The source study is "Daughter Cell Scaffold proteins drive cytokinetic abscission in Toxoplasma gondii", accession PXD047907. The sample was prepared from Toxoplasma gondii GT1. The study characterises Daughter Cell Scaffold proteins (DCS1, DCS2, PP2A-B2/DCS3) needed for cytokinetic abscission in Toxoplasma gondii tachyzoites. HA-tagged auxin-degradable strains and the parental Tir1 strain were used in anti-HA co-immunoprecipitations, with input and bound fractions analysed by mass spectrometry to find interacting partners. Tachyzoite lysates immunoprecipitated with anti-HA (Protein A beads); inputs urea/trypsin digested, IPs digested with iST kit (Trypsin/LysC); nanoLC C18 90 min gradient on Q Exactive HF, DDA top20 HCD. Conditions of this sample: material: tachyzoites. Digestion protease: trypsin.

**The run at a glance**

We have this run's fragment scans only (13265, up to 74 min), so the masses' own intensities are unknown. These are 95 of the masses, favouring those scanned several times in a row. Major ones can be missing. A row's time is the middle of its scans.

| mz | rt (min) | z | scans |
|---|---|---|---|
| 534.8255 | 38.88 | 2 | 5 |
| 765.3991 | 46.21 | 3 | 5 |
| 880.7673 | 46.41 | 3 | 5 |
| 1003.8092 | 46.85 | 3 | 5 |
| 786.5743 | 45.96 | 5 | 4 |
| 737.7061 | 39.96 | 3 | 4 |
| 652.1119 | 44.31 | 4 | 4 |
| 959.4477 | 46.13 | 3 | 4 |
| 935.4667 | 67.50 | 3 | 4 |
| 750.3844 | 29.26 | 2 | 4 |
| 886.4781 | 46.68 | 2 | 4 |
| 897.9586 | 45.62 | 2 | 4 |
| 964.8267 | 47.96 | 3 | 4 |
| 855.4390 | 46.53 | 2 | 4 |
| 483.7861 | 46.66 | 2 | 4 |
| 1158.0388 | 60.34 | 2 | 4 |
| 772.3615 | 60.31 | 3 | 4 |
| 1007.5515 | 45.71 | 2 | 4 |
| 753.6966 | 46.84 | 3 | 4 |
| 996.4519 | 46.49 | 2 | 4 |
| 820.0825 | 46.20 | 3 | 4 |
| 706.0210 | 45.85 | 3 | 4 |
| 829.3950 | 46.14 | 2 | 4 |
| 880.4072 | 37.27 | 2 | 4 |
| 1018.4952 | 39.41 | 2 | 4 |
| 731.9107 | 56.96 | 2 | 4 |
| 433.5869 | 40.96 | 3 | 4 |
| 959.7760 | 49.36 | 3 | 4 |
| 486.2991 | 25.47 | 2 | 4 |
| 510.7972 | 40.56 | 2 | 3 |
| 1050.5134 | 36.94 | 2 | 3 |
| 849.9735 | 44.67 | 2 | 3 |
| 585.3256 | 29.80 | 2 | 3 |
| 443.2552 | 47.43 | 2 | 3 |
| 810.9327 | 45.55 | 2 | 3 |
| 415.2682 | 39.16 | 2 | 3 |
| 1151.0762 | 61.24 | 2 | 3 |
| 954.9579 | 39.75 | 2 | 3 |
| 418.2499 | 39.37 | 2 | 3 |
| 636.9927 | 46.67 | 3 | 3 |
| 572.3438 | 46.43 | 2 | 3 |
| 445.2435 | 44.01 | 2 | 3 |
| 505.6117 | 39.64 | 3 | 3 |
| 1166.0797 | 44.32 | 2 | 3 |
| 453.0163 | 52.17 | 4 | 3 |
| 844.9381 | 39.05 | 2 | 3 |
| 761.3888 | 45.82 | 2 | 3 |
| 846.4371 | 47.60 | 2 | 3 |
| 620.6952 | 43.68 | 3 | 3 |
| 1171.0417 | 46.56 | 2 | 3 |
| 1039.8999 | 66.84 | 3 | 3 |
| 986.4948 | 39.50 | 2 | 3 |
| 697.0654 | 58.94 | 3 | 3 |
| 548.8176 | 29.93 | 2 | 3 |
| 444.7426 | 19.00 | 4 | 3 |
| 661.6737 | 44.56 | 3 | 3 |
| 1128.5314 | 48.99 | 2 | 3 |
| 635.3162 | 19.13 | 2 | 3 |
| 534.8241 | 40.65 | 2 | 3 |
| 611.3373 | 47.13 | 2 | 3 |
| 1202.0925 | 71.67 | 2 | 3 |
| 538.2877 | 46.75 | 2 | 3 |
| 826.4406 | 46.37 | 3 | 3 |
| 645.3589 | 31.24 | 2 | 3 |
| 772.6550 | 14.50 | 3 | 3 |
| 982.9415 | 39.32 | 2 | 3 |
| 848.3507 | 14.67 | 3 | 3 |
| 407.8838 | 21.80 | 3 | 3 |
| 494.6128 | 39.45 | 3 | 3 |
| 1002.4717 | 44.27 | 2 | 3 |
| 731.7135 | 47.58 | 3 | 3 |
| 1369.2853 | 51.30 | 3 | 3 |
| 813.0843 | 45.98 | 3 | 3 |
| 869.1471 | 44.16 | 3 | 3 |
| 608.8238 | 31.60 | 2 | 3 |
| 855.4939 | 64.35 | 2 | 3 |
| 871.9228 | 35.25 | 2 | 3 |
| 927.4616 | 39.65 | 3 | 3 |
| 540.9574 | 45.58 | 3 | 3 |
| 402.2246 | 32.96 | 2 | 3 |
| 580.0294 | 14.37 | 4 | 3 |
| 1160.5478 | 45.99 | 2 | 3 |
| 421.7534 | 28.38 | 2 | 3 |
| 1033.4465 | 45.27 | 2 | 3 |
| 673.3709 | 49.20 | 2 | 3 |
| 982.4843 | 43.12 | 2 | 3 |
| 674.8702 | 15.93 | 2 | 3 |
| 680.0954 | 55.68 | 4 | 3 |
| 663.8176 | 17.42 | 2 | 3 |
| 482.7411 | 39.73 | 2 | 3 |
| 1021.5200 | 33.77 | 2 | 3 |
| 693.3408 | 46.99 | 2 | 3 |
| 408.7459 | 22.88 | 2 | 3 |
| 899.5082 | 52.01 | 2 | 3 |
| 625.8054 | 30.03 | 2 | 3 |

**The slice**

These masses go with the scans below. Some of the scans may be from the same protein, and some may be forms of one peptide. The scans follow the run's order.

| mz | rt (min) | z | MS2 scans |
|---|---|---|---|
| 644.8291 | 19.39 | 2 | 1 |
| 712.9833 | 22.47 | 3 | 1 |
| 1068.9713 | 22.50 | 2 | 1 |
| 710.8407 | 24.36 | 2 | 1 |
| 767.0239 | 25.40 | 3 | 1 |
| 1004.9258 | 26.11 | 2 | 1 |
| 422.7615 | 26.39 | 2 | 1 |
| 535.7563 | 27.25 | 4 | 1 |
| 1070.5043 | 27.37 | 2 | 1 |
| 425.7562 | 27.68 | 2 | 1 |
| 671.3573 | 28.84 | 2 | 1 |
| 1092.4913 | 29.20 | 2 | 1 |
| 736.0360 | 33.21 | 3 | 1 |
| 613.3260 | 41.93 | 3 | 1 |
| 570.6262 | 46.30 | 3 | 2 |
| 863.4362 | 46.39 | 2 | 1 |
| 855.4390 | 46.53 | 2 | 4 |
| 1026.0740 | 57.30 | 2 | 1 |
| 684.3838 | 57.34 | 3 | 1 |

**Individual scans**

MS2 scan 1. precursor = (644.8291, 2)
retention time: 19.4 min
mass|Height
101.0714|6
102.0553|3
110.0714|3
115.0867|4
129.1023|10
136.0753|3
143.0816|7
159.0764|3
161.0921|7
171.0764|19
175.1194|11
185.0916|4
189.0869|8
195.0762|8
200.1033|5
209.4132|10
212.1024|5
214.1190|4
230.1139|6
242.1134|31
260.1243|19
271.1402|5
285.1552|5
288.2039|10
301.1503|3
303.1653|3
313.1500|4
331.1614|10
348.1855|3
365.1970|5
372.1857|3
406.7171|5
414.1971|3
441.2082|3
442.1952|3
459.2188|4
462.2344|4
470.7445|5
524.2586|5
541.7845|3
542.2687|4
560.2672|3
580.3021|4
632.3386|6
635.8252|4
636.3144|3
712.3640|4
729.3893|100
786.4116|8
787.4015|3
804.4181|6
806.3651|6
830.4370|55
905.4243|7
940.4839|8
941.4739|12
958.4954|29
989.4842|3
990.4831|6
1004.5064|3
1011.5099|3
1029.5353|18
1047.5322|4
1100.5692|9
Assignments: y1 at 175.1194, y2 at 288.2039, y5 at 632.3386, y6 at 729.3893, y6^2+ at 365.1970, y7 at 830.4370, y8 at 958.4954, y9 at 1029.5353, y10 at 1100.5692, b2 at 189.0869, b3 at 260.1243, b4 at 331.1614, b5 at 459.2188, b6 at 560.2672, y6-NH3 at 712.3640, y7-H2O^2+ at 406.7171, y8-H2O at 940.4839, y8-NH3 at 941.4739, y8-H2O^2+ at 470.7445, y10-H2O^2+ at 541.7845, b2-H2O at 171.0764, b3-H2O at 242.1134, b4-H2O at 313.1500, b5-H2O at 441.2082, b5-NH3 at 442.1952, a2 at 161.0921, a4 at 303.1653, parent-H2O^2+ at 635.8252, parent-NH3^2+ at 636.3144, AA-CO internal at 115.0867, AA internal at 143.0816, SA internal at 159.0764, PS internal at 185.0916, AQ internal at 200.1033, QT-H2O internal at 212.1024, QT internal at 230.1139, AAQ internal at 271.1402, AQT internal at 301.1503, AAQT internal at 372.1857, QTPS internal at 414.1971, imm Q at 101.0714, imm E at 102.0553
Call: TSAAQTPSQELR
Confidence: 99%
Protein: PWI domain-containing protein (TGGT1_270770, S7WD91)

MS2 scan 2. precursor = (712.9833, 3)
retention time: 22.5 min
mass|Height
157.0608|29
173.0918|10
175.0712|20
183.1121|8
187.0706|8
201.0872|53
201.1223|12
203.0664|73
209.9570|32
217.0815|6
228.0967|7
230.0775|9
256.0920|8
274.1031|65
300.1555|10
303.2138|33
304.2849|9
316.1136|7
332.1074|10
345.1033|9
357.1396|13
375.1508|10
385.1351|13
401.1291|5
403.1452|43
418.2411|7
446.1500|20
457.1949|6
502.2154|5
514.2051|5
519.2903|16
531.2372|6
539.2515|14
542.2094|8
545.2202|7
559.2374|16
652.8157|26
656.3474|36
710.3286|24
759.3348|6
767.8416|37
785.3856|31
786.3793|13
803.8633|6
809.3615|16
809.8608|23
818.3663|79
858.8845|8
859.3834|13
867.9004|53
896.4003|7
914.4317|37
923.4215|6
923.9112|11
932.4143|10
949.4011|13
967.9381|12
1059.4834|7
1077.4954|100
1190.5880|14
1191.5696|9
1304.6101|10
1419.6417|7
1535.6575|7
Assignments: y2 at 303.2138, y3 at 418.2411, y4 at 519.2903, y5 at 656.3474, y6 at 785.3856, y7 at 914.4317, y8 at 1077.4954, y8^2+ at 539.2515, y9 at 1190.5880, y10^2+ at 652.8157, y11 at 1419.6417, y11^2+ at 710.3286, y12^2+ at 767.8416, y13^2+ at 818.3663, y14^2+ at 867.9004, y15^2+ at 932.4143, y16^2+ at 967.9381, b2 at 203.0664, b3 at 274.1031, b4 at 403.1452, b5 at 502.2154, y8-H2O at 1059.4834, y12-NH3^2+ at 759.3348, y13-H2O^2+ at 809.3615, y14-NH3^2+ at 859.3834, y15-H2O^2+ at 923.4215, y15-NH3^2+ at 923.9112, b3-H2O at 256.0920, b4-H2O at 385.1351, a2 at 175.0712, a4 at 375.1508, AE-CO internal at 173.0918, VT-H2O internal at 183.1121, DA internal at 187.0706, AE internal at 201.0872, VT internal at 201.1223, TD internal at 217.0815, DN internal at 230.0775, AEV internal at 300.1555, DAE internal at 316.1136, TDD internal at 332.1074, DDN internal at 345.1033, TDDN internal at 446.1500, y13-H2O^2+ isotope at 809.8608
Call: SDAEVTDDNIYEEHTDRK
Confidence: 99%
Protein: Dense granule protein 7 (GRA7, O00933)

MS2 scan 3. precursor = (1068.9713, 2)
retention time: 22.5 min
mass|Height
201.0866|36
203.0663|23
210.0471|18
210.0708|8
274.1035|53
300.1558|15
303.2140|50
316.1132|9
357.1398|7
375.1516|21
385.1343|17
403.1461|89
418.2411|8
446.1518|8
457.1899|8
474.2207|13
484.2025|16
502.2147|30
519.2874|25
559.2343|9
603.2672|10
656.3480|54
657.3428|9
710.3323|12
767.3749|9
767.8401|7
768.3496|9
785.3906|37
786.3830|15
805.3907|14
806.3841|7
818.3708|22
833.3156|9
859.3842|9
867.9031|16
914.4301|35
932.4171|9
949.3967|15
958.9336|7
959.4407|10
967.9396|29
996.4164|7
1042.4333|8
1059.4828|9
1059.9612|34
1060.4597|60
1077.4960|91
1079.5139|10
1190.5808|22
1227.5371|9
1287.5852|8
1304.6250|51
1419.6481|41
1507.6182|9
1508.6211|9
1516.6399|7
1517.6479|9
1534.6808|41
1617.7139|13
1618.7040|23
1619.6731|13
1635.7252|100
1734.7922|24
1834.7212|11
Same neutral mass as scan 2, at another charge and at about the same time. Shared peaks include scan 2's y9, y11, y11^2+, y12^2+, y13^2+, y14^2+, y15^2+ and y16^2+.
Assignments: y2 at 303.2140, y3 at 418.2411, y4 at 519.2874, y5 at 656.3480, y6 at 785.3906, y7 at 914.4301, y8 at 1077.4960, y9 at 1190.5808, y10 at 1304.6250, y11 at 1419.6481, y11^2+ at 710.3323, y12 at 1534.6808, y12^2+ at 767.8401, y13 at 1635.7252, y13^2+ at 818.3708, y14 at 1734.7922, y14^2+ at 867.9031, y15^2+ at 932.4171, y16^2+ at 967.9396, b2 at 203.0663, b3 at 274.1035, b4 at 403.1461, b5 at 502.2147, b6 at 603.2672, b8 at 833.3156, b16 at 1834.7212, y6-H2O at 767.3749, y8-H2O at 1059.4828, y10-NH3 at 1287.5852, y12-NH3 at 1517.6479, y13-H2O at 1617.7139, y13-NH3 at 1618.7040, y14-NH3^2+ at 859.3842, y16-H2O^2+ at 958.9336, b4-H2O at 385.1343, b5-H2O at 484.2025, b10-H2O at 1042.4333, a4 at 375.1516, a5 at 474.2207, parent-H2O^2+ at 1059.9612, AE internal at 201.0866, AEV internal at 300.1558, DAE internal at 316.1132, TDDN internal at 446.1518, y16-H2O^2+ isotope at 959.4407, parent-H2O^2+ isotope at 1060.4597
Call: SDAEVTDDNIYEEHTDRK
Confidence: 99%
Protein: Dense granule protein 7 (GRA7, O00933)

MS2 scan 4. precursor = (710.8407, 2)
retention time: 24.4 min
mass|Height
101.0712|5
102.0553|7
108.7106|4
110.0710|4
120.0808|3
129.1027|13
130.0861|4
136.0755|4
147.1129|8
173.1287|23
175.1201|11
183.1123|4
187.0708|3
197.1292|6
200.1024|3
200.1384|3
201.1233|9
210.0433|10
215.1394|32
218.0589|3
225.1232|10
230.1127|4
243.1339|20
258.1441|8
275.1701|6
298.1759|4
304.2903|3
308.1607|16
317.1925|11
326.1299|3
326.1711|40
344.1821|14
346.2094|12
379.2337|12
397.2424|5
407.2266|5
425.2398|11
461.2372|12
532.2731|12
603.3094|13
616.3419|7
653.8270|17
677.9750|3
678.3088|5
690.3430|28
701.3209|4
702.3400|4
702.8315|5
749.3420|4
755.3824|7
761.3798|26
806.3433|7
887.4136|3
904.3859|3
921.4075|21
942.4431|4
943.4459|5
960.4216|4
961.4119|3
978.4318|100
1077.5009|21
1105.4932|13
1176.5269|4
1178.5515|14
Assignments: y1 at 147.1129, y2 at 275.1701, y3 at 346.2094, y4 at 461.2372, y5 at 532.2731, y6 at 603.3094, y7 at 690.3430, y8 at 761.3798, y9 at 921.4075, y10 at 978.4318, y11 at 1077.5009, y12 at 1178.5515, b2 at 243.1339, b3 at 344.1821, y1-H2O at 129.1027, y1-NH3 at 130.0861, y2-NH3 at 258.1441, y9-NH3 at 904.3859, y10-H2O at 960.4216, y10-NH3 at 961.4119, b2-H2O at 225.1232, b3-H2O at 326.1711, b4-H2O at 425.2398, b10-H2O at 942.4431, a1 at 102.0553, a2 at 215.1394, TV-CO internal at 173.1287, TV-H2O internal at 183.1123, AD internal at 187.0708, AQ internal at 200.1024, TV internal at 201.1233, GC(cam) internal at 218.0589, ASA internal at 230.1127, imm Q at 101.0712
Call: ELTVGC(cam)ASAADAQK
Confidence: 99%
Protein: Hook C-terminal domain-containing protein (TGGT1_289100, S7UPM2)

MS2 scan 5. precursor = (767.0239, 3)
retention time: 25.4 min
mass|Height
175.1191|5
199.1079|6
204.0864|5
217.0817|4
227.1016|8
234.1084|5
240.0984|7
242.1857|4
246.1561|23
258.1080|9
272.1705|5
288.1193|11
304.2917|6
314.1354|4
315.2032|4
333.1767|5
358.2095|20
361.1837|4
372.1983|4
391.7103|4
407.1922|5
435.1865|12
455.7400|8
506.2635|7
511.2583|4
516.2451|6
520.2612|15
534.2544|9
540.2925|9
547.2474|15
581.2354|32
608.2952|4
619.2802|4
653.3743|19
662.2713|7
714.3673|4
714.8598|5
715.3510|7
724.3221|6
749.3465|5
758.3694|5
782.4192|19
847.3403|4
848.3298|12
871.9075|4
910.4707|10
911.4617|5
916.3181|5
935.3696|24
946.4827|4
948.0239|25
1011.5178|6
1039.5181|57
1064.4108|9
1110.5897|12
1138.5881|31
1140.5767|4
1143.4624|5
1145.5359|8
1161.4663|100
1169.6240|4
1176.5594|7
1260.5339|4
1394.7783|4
Assignments: y1 at 175.1191, y2 at 246.1561, y3 at 361.1837, y5 at 547.2474, y6 at 662.2713, y8 at 848.3298, y9 at 935.3696, y10 at 1064.4108, y11 at 1161.4663, y11^2+ at 581.2354, y12 at 1260.5339, b3 at 372.1983, b5 at 540.2925, b6 at 653.3743, b7 at 782.4192, b7^2+ at 391.7103, b8 at 910.4707, b8^2+ at 455.7400, b9 at 1039.5181, b9^2+ at 520.2612, b10 at 1138.5881, y11-H2O at 1143.4624, b9-H2O^2+ at 511.2583, a9 at 1011.5178, a10 at 1110.5897, PE-CO internal at 199.1079, ES internal at 217.0817, PE internal at 227.1016, EQ-H2O internal at 240.0984, EQ internal at 258.1080, PES internal at 314.1354
Call: SRQPALEQEVPESGEDGEDAR
Confidence: 99%
Protein: Dense granule protein 7 (GRA7, O00933)

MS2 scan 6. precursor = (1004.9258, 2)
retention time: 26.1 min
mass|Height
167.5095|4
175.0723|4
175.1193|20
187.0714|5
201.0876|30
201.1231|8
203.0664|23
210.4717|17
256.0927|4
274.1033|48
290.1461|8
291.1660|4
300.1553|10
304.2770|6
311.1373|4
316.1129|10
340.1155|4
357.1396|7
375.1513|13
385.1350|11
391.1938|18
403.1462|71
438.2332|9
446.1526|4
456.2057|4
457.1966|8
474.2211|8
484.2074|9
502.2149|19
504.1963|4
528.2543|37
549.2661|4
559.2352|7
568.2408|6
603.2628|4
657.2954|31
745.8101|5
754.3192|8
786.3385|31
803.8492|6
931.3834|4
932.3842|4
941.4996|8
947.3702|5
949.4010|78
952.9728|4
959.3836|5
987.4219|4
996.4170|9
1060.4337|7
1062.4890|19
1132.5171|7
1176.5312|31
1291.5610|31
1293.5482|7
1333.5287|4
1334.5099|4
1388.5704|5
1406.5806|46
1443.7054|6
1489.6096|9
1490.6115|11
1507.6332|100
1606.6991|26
Compared with scan 3, the neutral mass is about 128.09 Da lighter. Recurring here: scan 3's b2, b3, b4, b5 and b6. Shifted by that mass: that scan's y2 to 175.1193 (y1 here), y3 to 290.1461 (y2 here), y4 to 391.1938 (y3 here), y5 to 528.2543 (y4 here), y6 to 657.2954 (y5 here).
Assignments: y1 at 175.1193, y2 at 290.1461, y3 at 391.1938, y4 at 528.2543, y5 at 657.2954, y6 at 786.3385, y7 at 949.4010, y8 at 1062.4890, y9 at 1176.5312, y10 at 1291.5610, y11 at 1406.5806, y12 at 1507.6332, y12^2+ at 754.3192, y13 at 1606.6991, y13^2+ at 803.8492, b2 at 203.0664, b3 at 274.1033, b4 at 403.1462, b5 at 502.2149, b6 at 603.2628, y7-H2O at 931.3834, y7-NH3 at 932.3842, y11-H2O at 1388.5704, y12-H2O at 1489.6096, y12-NH3 at 1490.6115, y12-NH3^2+ at 745.8101, b3-H2O at 256.0927, b4-H2O at 385.1350, b5-H2O at 484.2074, a2 at 175.0723, a4 at 375.1513, a5 at 474.2211, parent-NH3^2+ at 996.4170, DA internal at 187.0714, AE internal at 201.0876, VT internal at 201.1231, AEV internal at 300.1553, DAE internal at 316.1129, TDDN internal at 446.1526
Call: SDAEVTDDNIYEEHTDR
Confidence: 99%
Protein: Dense granule protein 7 (GRA7, O00933)

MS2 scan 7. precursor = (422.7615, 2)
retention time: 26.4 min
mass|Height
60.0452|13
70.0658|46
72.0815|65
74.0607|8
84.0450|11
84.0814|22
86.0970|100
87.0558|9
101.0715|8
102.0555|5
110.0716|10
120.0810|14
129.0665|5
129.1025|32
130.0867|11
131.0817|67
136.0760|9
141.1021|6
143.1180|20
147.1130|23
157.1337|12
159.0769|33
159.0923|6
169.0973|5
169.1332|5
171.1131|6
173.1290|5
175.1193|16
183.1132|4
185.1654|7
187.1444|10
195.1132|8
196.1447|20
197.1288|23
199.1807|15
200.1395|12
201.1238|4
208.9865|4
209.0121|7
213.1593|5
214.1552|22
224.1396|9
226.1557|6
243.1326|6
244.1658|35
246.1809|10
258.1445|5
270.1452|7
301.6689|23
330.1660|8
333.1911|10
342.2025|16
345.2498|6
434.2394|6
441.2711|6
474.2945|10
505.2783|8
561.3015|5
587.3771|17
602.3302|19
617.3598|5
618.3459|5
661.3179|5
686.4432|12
Assignments: y1 at 147.1130, y2 at 246.1809, y3 at 345.2498, y4 at 474.2945, y5 at 587.3771, y6 at 686.4432, b2 at 159.0769, b3 at 258.1445, y1-H2O at 129.1025, y1-NH3 at 130.0867, a1 at 60.0452, a2 at 131.0817, VLE internal at 342.2025, VLEV internal at 441.2711, imm V at 72.0815, imm E-H2O at 84.0450, imm K-NH3 at 84.0814, imm L/I at 86.0970, imm E at 102.0555
Call: SAVLEVVK
Confidence: 99%
Protein: PWI domain-containing protein (TGGT1_270770, S7WD91)

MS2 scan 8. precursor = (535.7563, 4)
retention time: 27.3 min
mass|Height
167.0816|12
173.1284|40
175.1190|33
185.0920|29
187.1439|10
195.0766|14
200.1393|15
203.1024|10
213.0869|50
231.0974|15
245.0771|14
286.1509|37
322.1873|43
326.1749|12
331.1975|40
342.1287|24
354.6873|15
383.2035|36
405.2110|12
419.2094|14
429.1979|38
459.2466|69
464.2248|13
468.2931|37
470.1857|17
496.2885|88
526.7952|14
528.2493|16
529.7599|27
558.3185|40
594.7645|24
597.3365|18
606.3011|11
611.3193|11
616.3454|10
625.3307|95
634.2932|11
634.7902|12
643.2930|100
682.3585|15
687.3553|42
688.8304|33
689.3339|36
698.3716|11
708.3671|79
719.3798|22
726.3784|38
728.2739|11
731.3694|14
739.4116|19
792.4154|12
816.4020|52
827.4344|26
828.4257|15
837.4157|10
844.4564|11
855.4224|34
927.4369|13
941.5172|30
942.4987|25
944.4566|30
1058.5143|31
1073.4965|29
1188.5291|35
Assignments: y1 at 175.1190, y2 at 322.1873, y3 at 459.2466, y4 at 558.3185, y5 at 687.3553, y6 at 816.4020, y7 at 944.4566, y8 at 1073.4965, y9 at 1188.5291, y9^2+ at 594.7645, y10^2+ at 643.2930, y10^3+ at 429.1979, b2 at 286.1509, b3 at 383.2035, b4 at 496.2885, b5 at 625.3307, b6 at 726.3784, b7 at 855.4224, y7-NH3 at 927.4369, y7-NH3^2+ at 464.2248, y8-H2O^2+ at 528.2493, y10-H2O^2+ at 634.2932, b6-H2O at 708.3671, b6-H2O^2+ at 354.6873, b7-H2O at 837.4157, b7-H2O^2+ at 419.2094, a4 at 468.2931, a5 at 597.3365, PD-CO internal at 185.0920, ET-CO internal at 203.1024, PD internal at 213.0869, ET internal at 231.0974, DE internal at 245.0771, EPD internal at 342.1287, PDEQ internal at 470.1857, PDEQEE internal at 728.2739, y10-H2O^2+ isotope at 634.7902
Call: REPLETEPDEQEEVHFR
Confidence: 99%
Protein: Dense granule protein 7 (GRA7, O00933)

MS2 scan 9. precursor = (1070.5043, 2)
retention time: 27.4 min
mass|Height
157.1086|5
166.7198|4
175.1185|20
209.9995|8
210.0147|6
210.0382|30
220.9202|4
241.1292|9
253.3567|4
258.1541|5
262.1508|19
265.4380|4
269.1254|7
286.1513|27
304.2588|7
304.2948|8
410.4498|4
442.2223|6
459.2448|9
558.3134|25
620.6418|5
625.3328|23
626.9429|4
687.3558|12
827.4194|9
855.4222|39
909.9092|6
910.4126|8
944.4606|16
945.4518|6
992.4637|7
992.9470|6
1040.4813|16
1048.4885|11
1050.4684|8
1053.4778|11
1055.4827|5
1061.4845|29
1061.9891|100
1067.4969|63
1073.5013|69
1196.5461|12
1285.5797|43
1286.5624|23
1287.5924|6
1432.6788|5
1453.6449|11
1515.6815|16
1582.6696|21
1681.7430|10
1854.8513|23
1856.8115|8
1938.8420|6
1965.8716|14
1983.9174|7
The same neutral mass as scan 8, in a different charge state and at about the same time. Shared peaks include scan 8's b5, b7, y1, y3, y4, y5, y7 and y8.
Assignments: y1 at 175.1185, y3 at 459.2448, y4 at 558.3134, y5 at 687.3558, y7 at 944.4606, y8 at 1073.5013, y10 at 1285.5797, y12 at 1515.6815, y15 at 1854.8513, y16 at 1983.9174, y16^2+ at 992.4637, b2 at 286.1513, b5 at 625.3328, b7 at 855.4222, b9 at 1067.4969, b10 at 1196.5461, b12 at 1453.6449, b13 at 1582.6696, b14 at 1681.7430, b15^2+ at 909.9092, b16 at 1965.8716, y1-H2O at 157.1086, y3-NH3 at 442.2223, y8-H2O at 1055.4827, b2-NH3 at 269.1254, b9-NH3 at 1050.4684, a2 at 258.1541, parent-H2O^2+ at 1061.4845, parent-NH3^2+ at 1061.9891, b15^2+ isotope at 910.4126
Call: REPLETEPDEQEEVHFR
Confidence: 99%
Protein: Dense granule protein 7 (GRA7, O00933)

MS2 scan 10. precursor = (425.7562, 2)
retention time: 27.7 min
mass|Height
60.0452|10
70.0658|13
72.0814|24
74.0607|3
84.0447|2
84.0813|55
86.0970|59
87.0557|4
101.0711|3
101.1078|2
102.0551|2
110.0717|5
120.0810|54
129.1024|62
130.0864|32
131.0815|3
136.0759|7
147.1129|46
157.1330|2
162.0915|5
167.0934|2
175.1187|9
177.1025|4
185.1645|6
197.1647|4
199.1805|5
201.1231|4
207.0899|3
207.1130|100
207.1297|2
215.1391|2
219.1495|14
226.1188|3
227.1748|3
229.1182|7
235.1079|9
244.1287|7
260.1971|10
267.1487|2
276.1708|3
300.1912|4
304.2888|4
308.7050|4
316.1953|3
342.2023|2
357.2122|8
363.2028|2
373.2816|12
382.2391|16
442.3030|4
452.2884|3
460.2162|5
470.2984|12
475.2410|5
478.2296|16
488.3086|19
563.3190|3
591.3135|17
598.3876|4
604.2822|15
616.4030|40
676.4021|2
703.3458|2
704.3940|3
Assignments: y1 at 147.1129, y2 at 260.1971, y3 at 373.2816, y4 at 488.3086, y5 at 616.4030, y5^2+ at 308.7050, y6^2+ at 382.2391, b2 at 235.1079, b3 at 363.2028, b4 at 478.2296, b5 at 591.3135, b6 at 704.3940, y1-H2O at 129.1024, y1-NH3 at 130.0864, y4-H2O at 470.2984, y5-H2O at 598.3876, y5-NH3^2+ at 300.1912, b4-H2O at 460.2162, a1 at 60.0452, a2 at 207.1130, a5 at 563.3190, a6 at 676.4021, LL-CO internal at 199.1805, DL-CO internal at 201.1231, LL internal at 227.1748, DL internal at 229.1182, KD internal at 244.1287, FK internal at 276.1708, DLL internal at 342.2023, KDL internal at 357.2122, imm K-NH3 at 84.0813, imm L/I at 86.0970, imm K at 101.1078, imm F at 120.0810
Call: SFKDLLK
Confidence: 99%
Protein: Dense granule protein 7 (GRA7, O00933)

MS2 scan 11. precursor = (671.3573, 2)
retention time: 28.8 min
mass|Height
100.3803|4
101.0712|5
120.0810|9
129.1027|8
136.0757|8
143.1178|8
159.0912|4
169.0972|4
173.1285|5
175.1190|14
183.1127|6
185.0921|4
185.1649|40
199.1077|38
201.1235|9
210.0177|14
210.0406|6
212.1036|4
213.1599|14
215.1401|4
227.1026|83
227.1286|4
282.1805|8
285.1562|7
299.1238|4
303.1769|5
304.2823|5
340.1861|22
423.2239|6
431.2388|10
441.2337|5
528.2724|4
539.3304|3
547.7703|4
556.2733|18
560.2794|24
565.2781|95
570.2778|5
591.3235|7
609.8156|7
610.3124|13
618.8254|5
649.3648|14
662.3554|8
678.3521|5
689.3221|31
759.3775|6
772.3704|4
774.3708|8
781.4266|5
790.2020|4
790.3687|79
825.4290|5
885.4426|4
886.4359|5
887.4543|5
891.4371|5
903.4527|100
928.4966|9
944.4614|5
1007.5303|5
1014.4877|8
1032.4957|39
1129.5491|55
Assignments: y1 at 175.1190, y2 at 303.1769, y3 at 431.2388, y4 at 560.2794, y5 at 689.3221, y6 at 790.3687, y7 at 903.4527, y8 at 1032.4957, y9 at 1129.5491, y9^2+ at 565.2781, b2 at 213.1599, y7-H2O at 885.4426, y8-H2O at 1014.4877, y9-H2O^2+ at 556.2733, a2 at 185.1649, parent-H2O^2+ at 662.3554, PE-CO internal at 199.1077, LT internal at 215.1401, PE internal at 227.1026, PEL internal at 340.1861, PELT internal at 441.2337, PELTE internal at 570.2778, imm Q at 101.0712
Call: LVPELTEEQQR
Confidence: 99%
Protein: Dense granule protein 7 (GRA7, O00933)

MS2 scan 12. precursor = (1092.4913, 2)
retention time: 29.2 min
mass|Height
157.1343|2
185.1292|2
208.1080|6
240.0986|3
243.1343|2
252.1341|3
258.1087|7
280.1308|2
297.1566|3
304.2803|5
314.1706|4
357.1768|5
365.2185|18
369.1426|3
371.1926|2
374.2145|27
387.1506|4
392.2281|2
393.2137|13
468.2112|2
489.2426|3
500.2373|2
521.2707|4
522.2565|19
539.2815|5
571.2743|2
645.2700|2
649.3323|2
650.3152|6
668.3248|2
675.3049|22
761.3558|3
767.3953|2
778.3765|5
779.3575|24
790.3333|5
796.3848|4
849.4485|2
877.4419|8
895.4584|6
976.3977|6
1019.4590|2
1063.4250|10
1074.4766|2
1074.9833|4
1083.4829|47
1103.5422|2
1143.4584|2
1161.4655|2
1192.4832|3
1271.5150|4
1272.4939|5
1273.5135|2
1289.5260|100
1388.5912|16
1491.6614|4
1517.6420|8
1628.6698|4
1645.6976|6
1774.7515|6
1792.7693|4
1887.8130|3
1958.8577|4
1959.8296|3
Assignments: y3 at 374.2145, y4 at 489.2426, y6 at 675.3049, y7 at 790.3333, y9 at 976.3977, y10 at 1063.4250, y11 at 1192.4832, y12 at 1289.5260, y12^2+ at 645.2700, y13 at 1388.5912, y14 at 1517.6420, y15 at 1645.6976, y16 at 1774.7515, y17 at 1887.8130, y18 at 1958.8577, b3 at 297.1566, b5 at 539.2815, b7 at 796.3848, b8 at 895.4584, b19^2+ at 1019.4590, y12-H2O at 1271.5150, y12-NH3 at 1272.4939, y15-NH3 at 1628.6698, b2-H2O at 208.1080, b3-NH3 at 280.1308, b4-H2O at 392.2281, b4-NH3 at 393.2137, b5-H2O at 521.2707, b5-NH3 at 522.2565, b6-H2O at 649.3323, b6-NH3 at 650.3152, b7-H2O at 778.3765, b7-NH3 at 779.3575, b8-H2O at 877.4419, b10-H2O at 1103.5422, b14-H2O at 1491.6614, b17-H2O at 1792.7693, parent-H2O^2+ at 1083.4829, AL-CO internal at 157.1343, AL internal at 185.1292, EQ-H2O internal at 240.0986, LE internal at 243.1343, EQ internal at 258.1087, ALE internal at 314.1706, QEV internal at 357.1768, EQE-H2O internal at 369.1426, LEQ internal at 371.1926, EQE internal at 387.1506, LEQE internal at 500.2373, PALEQE internal at 668.3248
Call: QPALEQEVPESGEDGEDARQ
Confidence: 99%
Protein: Dense granule protein 7 (GRA7, O00933)

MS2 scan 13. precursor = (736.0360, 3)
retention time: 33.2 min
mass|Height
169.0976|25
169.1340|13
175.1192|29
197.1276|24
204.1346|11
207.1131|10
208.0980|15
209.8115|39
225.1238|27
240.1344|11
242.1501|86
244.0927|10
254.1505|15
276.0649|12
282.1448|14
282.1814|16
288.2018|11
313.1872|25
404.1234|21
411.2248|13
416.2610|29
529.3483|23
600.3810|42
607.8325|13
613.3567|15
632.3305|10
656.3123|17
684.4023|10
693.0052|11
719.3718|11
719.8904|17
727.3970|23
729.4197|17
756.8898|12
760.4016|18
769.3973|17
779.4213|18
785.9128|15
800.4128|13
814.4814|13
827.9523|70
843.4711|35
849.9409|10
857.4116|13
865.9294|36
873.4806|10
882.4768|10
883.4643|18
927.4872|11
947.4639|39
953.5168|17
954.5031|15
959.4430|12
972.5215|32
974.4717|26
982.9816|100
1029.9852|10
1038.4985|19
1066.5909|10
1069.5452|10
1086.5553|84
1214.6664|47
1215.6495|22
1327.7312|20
Assignments: y1 at 175.1192, y2 at 288.2018, y3 at 416.2610, y4 at 529.3483, y5 at 600.3810, y6 at 729.4197, y7 at 843.4711, y8 at 972.5215, y9 at 1086.5553, y10 at 1214.6664, y10^2+ at 607.8325, y11 at 1327.7312, y13^2+ at 785.9128, y14^2+ at 865.9294, y15^2+ at 947.4639, y16^2+ at 982.9816, b2 at 242.1501, b3 at 313.1872, y8-H2O at 954.5031, y9-NH3 at 1069.5452, y12-NH3^2+ at 719.8904, y14-NH3^2+ at 857.4116, y16-NH3^2+ at 974.4717, y17-NH3^2+ at 1038.4985, b2-NH3 at 225.1238, DQ internal at 244.0927, C(cam)D internal at 276.0649, C(cam)DQ internal at 404.1234
Call: LQAYC(cam)DQLKNENEAIQLR
Confidence: 99%
Protein: Hook C-terminal domain-containing protein (TGGT1_289100, S7UPM2)

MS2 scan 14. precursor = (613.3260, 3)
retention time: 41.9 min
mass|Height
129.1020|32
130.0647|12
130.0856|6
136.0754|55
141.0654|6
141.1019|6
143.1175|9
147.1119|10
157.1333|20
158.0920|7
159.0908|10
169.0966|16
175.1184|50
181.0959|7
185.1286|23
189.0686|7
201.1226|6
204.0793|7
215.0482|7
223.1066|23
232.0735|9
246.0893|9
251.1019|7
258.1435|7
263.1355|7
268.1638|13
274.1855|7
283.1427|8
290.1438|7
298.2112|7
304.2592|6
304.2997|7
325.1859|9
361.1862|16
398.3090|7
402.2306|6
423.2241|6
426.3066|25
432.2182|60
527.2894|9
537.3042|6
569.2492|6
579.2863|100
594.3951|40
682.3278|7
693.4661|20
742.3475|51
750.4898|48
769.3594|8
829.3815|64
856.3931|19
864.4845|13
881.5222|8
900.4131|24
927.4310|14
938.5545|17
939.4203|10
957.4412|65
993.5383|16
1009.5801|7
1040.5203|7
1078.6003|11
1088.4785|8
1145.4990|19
Assignments: y1 at 175.1184, y2 at 290.1438, y3 at 361.1862, y3^2+ at 181.0959, y4 at 432.2182, y5 at 579.2863, y6 at 742.3475, y7 at 829.3815, y8 at 900.4131, y9 at 957.4412, y10 at 1088.4785, y11 at 1145.4990, b4 at 426.3066, b6 at 594.3951, b7 at 693.4661, b8 at 750.4898, b9 at 881.5222, b10 at 938.5545, b11 at 1009.5801, y1-NH3 at 158.0920, y9-H2O at 939.4203, b9-NH3 at 864.4845, b12-H2O at 1078.6003, a4 at 398.3090, PA-CO internal at 141.1019, LA-CO internal at 157.1333, PA internal at 169.0966, LA internal at 185.1286, GM internal at 189.0686, SY-CO internal at 223.1066, GMG internal at 246.0893, SY internal at 251.1019, PAV internal at 268.1638, LAL internal at 298.2112, PAVG internal at 325.1859, imm Y at 136.0754
Call: KLALPAVGMGASYFAADR
Confidence: 99%
Protein: Dense granule protein 7 (GRA7, O00933)

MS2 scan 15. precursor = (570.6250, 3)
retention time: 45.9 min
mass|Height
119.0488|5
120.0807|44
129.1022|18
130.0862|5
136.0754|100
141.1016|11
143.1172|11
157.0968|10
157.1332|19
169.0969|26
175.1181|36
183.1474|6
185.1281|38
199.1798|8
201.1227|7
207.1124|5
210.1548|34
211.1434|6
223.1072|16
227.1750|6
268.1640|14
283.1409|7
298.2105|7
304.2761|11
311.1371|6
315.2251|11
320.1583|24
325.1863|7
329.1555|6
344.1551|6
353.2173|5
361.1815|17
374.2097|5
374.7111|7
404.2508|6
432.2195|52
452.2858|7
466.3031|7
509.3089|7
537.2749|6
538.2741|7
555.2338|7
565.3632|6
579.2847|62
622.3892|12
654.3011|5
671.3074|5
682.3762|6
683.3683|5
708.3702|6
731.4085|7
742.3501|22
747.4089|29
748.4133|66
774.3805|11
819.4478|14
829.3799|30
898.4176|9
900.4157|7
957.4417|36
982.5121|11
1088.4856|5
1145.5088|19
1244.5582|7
Relative to scan 14, the neutral mass is about 128.10 Da lighter. The peaks in common include scan 14's y4, y5, y6, y7, y8, y9, y10 and y11. Moved by the same mass: scan 14's b4 to 298.2105 (b3 here), b6 to 466.3031 (b5 here), b7 to 565.3632 (b6 here), b8 to 622.3892 (b7 here).
Assignments: y1 at 175.1181, y3 at 361.1815, y4 at 432.2195, y5 at 579.2847, y6 at 742.3501, y7 at 829.3799, y8 at 900.4157, y9 at 957.4417, y10 at 1088.4856, y11 at 1145.5088, y12 at 1244.5582, b2 at 185.1281, b3 at 298.2105, b5 at 466.3031, b6 at 565.3632, b7 at 622.3892, y3-NH3 at 344.1551, a2 at 157.1332, VG-CO internal at 129.1022, PA-CO internal at 141.1016, VG internal at 157.0968, PA internal at 169.0969, LP-CO internal at 183.1474, LP internal at 211.1434, PAV internal at 268.1640, YF-CO internal at 283.1409, YF internal at 311.1371, PAVG internal at 325.1863, ALPA internal at 353.2173, imm F at 120.0807, imm Y at 136.0754
Call: LALPAVGMGASYFAADR
Confidence: 99%
Protein: Dense granule protein 7 (GRA7, O00933)

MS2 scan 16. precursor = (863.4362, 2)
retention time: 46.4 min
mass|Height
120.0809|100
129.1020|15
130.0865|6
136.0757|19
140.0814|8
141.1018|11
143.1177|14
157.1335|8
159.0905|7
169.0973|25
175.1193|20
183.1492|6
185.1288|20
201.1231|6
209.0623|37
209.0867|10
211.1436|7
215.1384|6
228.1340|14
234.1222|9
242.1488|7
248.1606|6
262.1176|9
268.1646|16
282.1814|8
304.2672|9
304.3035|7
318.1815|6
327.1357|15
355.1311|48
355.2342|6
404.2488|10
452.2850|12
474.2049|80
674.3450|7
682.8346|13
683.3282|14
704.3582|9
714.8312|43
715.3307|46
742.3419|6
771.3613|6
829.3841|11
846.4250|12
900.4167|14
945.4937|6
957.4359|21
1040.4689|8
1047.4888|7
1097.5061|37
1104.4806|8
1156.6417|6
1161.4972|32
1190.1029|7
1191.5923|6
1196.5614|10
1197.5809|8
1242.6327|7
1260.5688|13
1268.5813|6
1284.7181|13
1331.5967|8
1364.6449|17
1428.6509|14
Against scan 15, the neutral mass is about 16.00 Da heavier. Shared peaks include scan 15's b2, y1, y6, y7, y8 and y9. Moved by the same mass: scan 15's y10 to 1104.4806, y11 to 1161.4972, y12 to 1260.5688.
Assignments: y1 at 175.1193, y6 at 742.3419, y7 at 829.3841, y8 at 900.4167, y9 at 957.4359, y10 at 1104.4806, y11 at 1161.4972, y12 at 1260.5688, y13 at 1331.5967, y14 at 1428.6509, y14^2+ at 714.8312, y15^2+ at 771.3613, b2 at 185.1288, y11-CH4SO at 1097.5061, y12-CH4SO at 1196.5614, y14-CH4SO^2+ at 682.8346, a2 at 157.1335, AVG internal at 228.1340, PAV internal at 268.1646, ALP internal at 282.1814, imm F at 120.0809, imm Y at 136.0757, y14^2+ isotope at 715.3307
Call: LALPAVGM(ox)GASYFAADR
Confidence: 99%
Protein: Dense granule protein 7 (GRA7, O00933)

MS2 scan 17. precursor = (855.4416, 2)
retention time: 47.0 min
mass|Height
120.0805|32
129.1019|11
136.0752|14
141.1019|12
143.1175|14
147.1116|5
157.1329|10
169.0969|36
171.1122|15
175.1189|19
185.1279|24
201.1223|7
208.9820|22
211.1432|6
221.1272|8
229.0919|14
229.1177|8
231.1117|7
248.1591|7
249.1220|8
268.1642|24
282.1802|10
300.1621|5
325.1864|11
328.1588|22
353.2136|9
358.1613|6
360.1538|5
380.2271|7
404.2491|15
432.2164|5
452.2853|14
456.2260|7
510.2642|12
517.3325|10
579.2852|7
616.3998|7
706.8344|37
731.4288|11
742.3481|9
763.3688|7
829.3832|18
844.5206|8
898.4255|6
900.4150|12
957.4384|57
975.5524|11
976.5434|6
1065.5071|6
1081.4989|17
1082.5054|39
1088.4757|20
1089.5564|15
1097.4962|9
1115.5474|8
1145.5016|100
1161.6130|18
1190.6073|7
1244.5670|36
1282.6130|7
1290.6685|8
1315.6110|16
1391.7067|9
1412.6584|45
Same neutral mass as scan 15, in a different charge state. Recurring here: that scan's y5, y6, y7, y8, y9, y10, y11 and y12.
Assignments: y1 at 175.1189, y4 at 432.2164, y5 at 579.2852, y6 at 742.3481, y7 at 829.3832, y8 at 900.4150, y9 at 957.4384, y10 at 1088.4757, y11 at 1145.5016, y12 at 1244.5670, y13 at 1315.6110, y14 at 1412.6584, y14^2+ at 706.8344, y15^2+ at 763.3688, b2 at 185.1279, a2 at 157.1329, PA-CO internal at 141.1019, AV-CO internal at 143.1175, PA internal at 169.0969, AV internal at 171.1122, LP internal at 211.1432, PAV internal at 268.1642, ALP internal at 282.1802, PAVG internal at 325.1864, PAVGM internal at 456.2260, imm F at 120.0805, imm Y at 136.0752
Call: LALPAVGMGASYFAADR
Confidence: 99%
Protein: Dense granule protein 7 (GRA7, O00933)

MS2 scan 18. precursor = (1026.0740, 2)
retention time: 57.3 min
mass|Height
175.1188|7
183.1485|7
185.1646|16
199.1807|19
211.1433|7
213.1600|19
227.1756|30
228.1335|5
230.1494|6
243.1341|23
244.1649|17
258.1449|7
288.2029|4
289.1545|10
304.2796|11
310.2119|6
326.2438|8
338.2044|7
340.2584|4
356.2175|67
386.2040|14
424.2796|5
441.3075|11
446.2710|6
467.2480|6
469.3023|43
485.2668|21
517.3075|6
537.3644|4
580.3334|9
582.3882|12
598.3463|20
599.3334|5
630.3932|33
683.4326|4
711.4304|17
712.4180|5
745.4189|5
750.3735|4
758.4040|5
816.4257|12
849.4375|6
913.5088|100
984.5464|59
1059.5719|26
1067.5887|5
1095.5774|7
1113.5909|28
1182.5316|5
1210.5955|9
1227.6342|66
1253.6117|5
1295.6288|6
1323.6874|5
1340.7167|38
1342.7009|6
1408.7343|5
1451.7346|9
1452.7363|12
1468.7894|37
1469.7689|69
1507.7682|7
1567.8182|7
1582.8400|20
Assignments: y1 at 175.1188, y2 at 288.2029, y4 at 446.2710, y5 at 517.3075, y6 at 630.3932, y7 at 745.4189, y9 at 913.5088, y10 at 984.5464, y11 at 1113.5909, y12 at 1227.6342, y13 at 1340.7167, y14 at 1469.7689, y15 at 1582.8400, b2 at 227.1756, b3 at 356.2175, b4 at 469.3023, b5 at 582.3882, b6 at 711.4304, b9 at 1067.5887, y11-H2O at 1095.5774, y12-NH3 at 1210.5955, y13-NH3 at 1323.6874, y14-NH3 at 1452.7363, b3-H2O at 338.2044, a2 at 199.1807, a4 at 441.3075, a6 at 683.4326, LN internal at 228.1335, LE internal at 243.1341
Call: LLELIELNEAPADLASALR
Confidence: 99%
Protein: Uncharacterized protein (TGGT1_237180, S7UQY0)

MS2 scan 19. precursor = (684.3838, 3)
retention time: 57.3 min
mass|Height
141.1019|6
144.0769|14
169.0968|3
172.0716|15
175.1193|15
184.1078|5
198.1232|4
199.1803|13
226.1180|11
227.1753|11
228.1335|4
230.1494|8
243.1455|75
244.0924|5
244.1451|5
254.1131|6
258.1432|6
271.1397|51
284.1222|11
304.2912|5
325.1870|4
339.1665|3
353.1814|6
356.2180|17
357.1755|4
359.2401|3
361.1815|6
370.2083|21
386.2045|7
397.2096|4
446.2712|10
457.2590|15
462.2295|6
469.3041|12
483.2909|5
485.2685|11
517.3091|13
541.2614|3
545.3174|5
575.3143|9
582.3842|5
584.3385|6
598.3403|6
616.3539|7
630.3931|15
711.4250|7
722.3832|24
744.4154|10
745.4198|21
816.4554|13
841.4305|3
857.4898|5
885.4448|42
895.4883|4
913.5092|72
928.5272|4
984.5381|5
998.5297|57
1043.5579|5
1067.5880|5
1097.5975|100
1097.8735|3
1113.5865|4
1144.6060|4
The same neutral mass as scan 18, at another charge and at about the same time. Shared peaks include scan 18's y1, y4, y5, y6, y7, y9, y10 and y11.
Assignments: y1 at 175.1193, y3 at 359.2401, y4 at 446.2712, y5 at 517.3091, y6 at 630.3931, y7 at 745.4198, y8 at 816.4554, y9 at 913.5092, y9^2+ at 457.2590, y10 at 984.5381, y11 at 1113.5865, b2 at 227.1753, b3 at 356.2180, b4 at 469.3041, b5 at 582.3842, b6 at 711.4250, b9 at 1067.5880, a2 at 199.1803, PAD internal at 284.1222, ELN-H2O internal at 339.1665, ELN internal at 357.1755, PADL internal at 397.2096
Call: LLELIELNEAPADLASALR
Confidence: 99%
Protein: Uncharacterized protein (TGGT1_237180, S7UQY0)

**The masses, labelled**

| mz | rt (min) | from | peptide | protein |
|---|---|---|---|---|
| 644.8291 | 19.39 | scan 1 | TSAAQTPSQELR | PWI domain-containing protein (S7WD91) |
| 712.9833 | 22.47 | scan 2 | SDAEVTDDNIYEEHTDRK | GRA7 |
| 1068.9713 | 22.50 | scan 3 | SDAEVTDDNIYEEHTDRK | GRA7 |
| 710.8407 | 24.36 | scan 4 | ELTVGC(cam)ASAADAQK | Hook C-terminal domain-containing protein (S7UPM2) |
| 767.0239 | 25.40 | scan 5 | SRQPALEQEVPESGEDGEDAR | GRA7 |
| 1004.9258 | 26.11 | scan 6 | SDAEVTDDNIYEEHTDR | GRA7 |
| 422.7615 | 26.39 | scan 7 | SAVLEVVK | PWI domain-containing protein (S7WD91) |
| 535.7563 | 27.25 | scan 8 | REPLETEPDEQEEVHFR | GRA7 |
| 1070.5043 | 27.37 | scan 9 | REPLETEPDEQEEVHFR | GRA7 |
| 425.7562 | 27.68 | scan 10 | SFKDLLK | GRA7 |
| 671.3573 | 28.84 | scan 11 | LVPELTEEQQR | GRA7 |
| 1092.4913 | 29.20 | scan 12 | QPALEQEVPESGEDGEDARQ | GRA7 |
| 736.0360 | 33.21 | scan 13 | LQAYC(cam)DQLKNENEAIQLR | Hook C-terminal domain-containing protein (S7UPM2) |
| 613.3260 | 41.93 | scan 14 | KLALPAVGMGASYFAADR | GRA7 |
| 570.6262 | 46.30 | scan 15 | LALPAVGMGASYFAADR | GRA7 |
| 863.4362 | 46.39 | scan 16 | LALPAVGM(ox)GASYFAADR | GRA7 |
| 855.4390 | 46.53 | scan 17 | LALPAVGMGASYFAADR | GRA7 |
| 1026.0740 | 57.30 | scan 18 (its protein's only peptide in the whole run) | LLELIELNEAPADLASALR | Uncharacterized protein (S7UQY0) (rests on one peptide) |
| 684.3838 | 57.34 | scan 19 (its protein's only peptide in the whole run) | LLELIELNEAPADLASALR | Uncharacterized protein (S7UQY0) (rests on one peptide) |

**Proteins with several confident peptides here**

- Scans 1 and 7: 2 peptides of PWI domain-containing protein (TGGT1_270770, S7WD91). These scans cover residues 231-238 and 618-629 of its 782 residues.
- Scans 2, 3, 5, 6, 8, 9, 10, 11, 12, 14, 15, 16 and 17: 9 peptides of Dense granule protein 7 (GRA7, O00933). These scans cover residues 85-101, 107-124, 135-170 and 215-236 of its 236 residues.
- Scans 4 and 13: 2 peptides of Hook C-terminal domain-containing protein (TGGT1_289100, S7UPM2). These scans cover residues 511-524 and 656-673 of its 698 residues.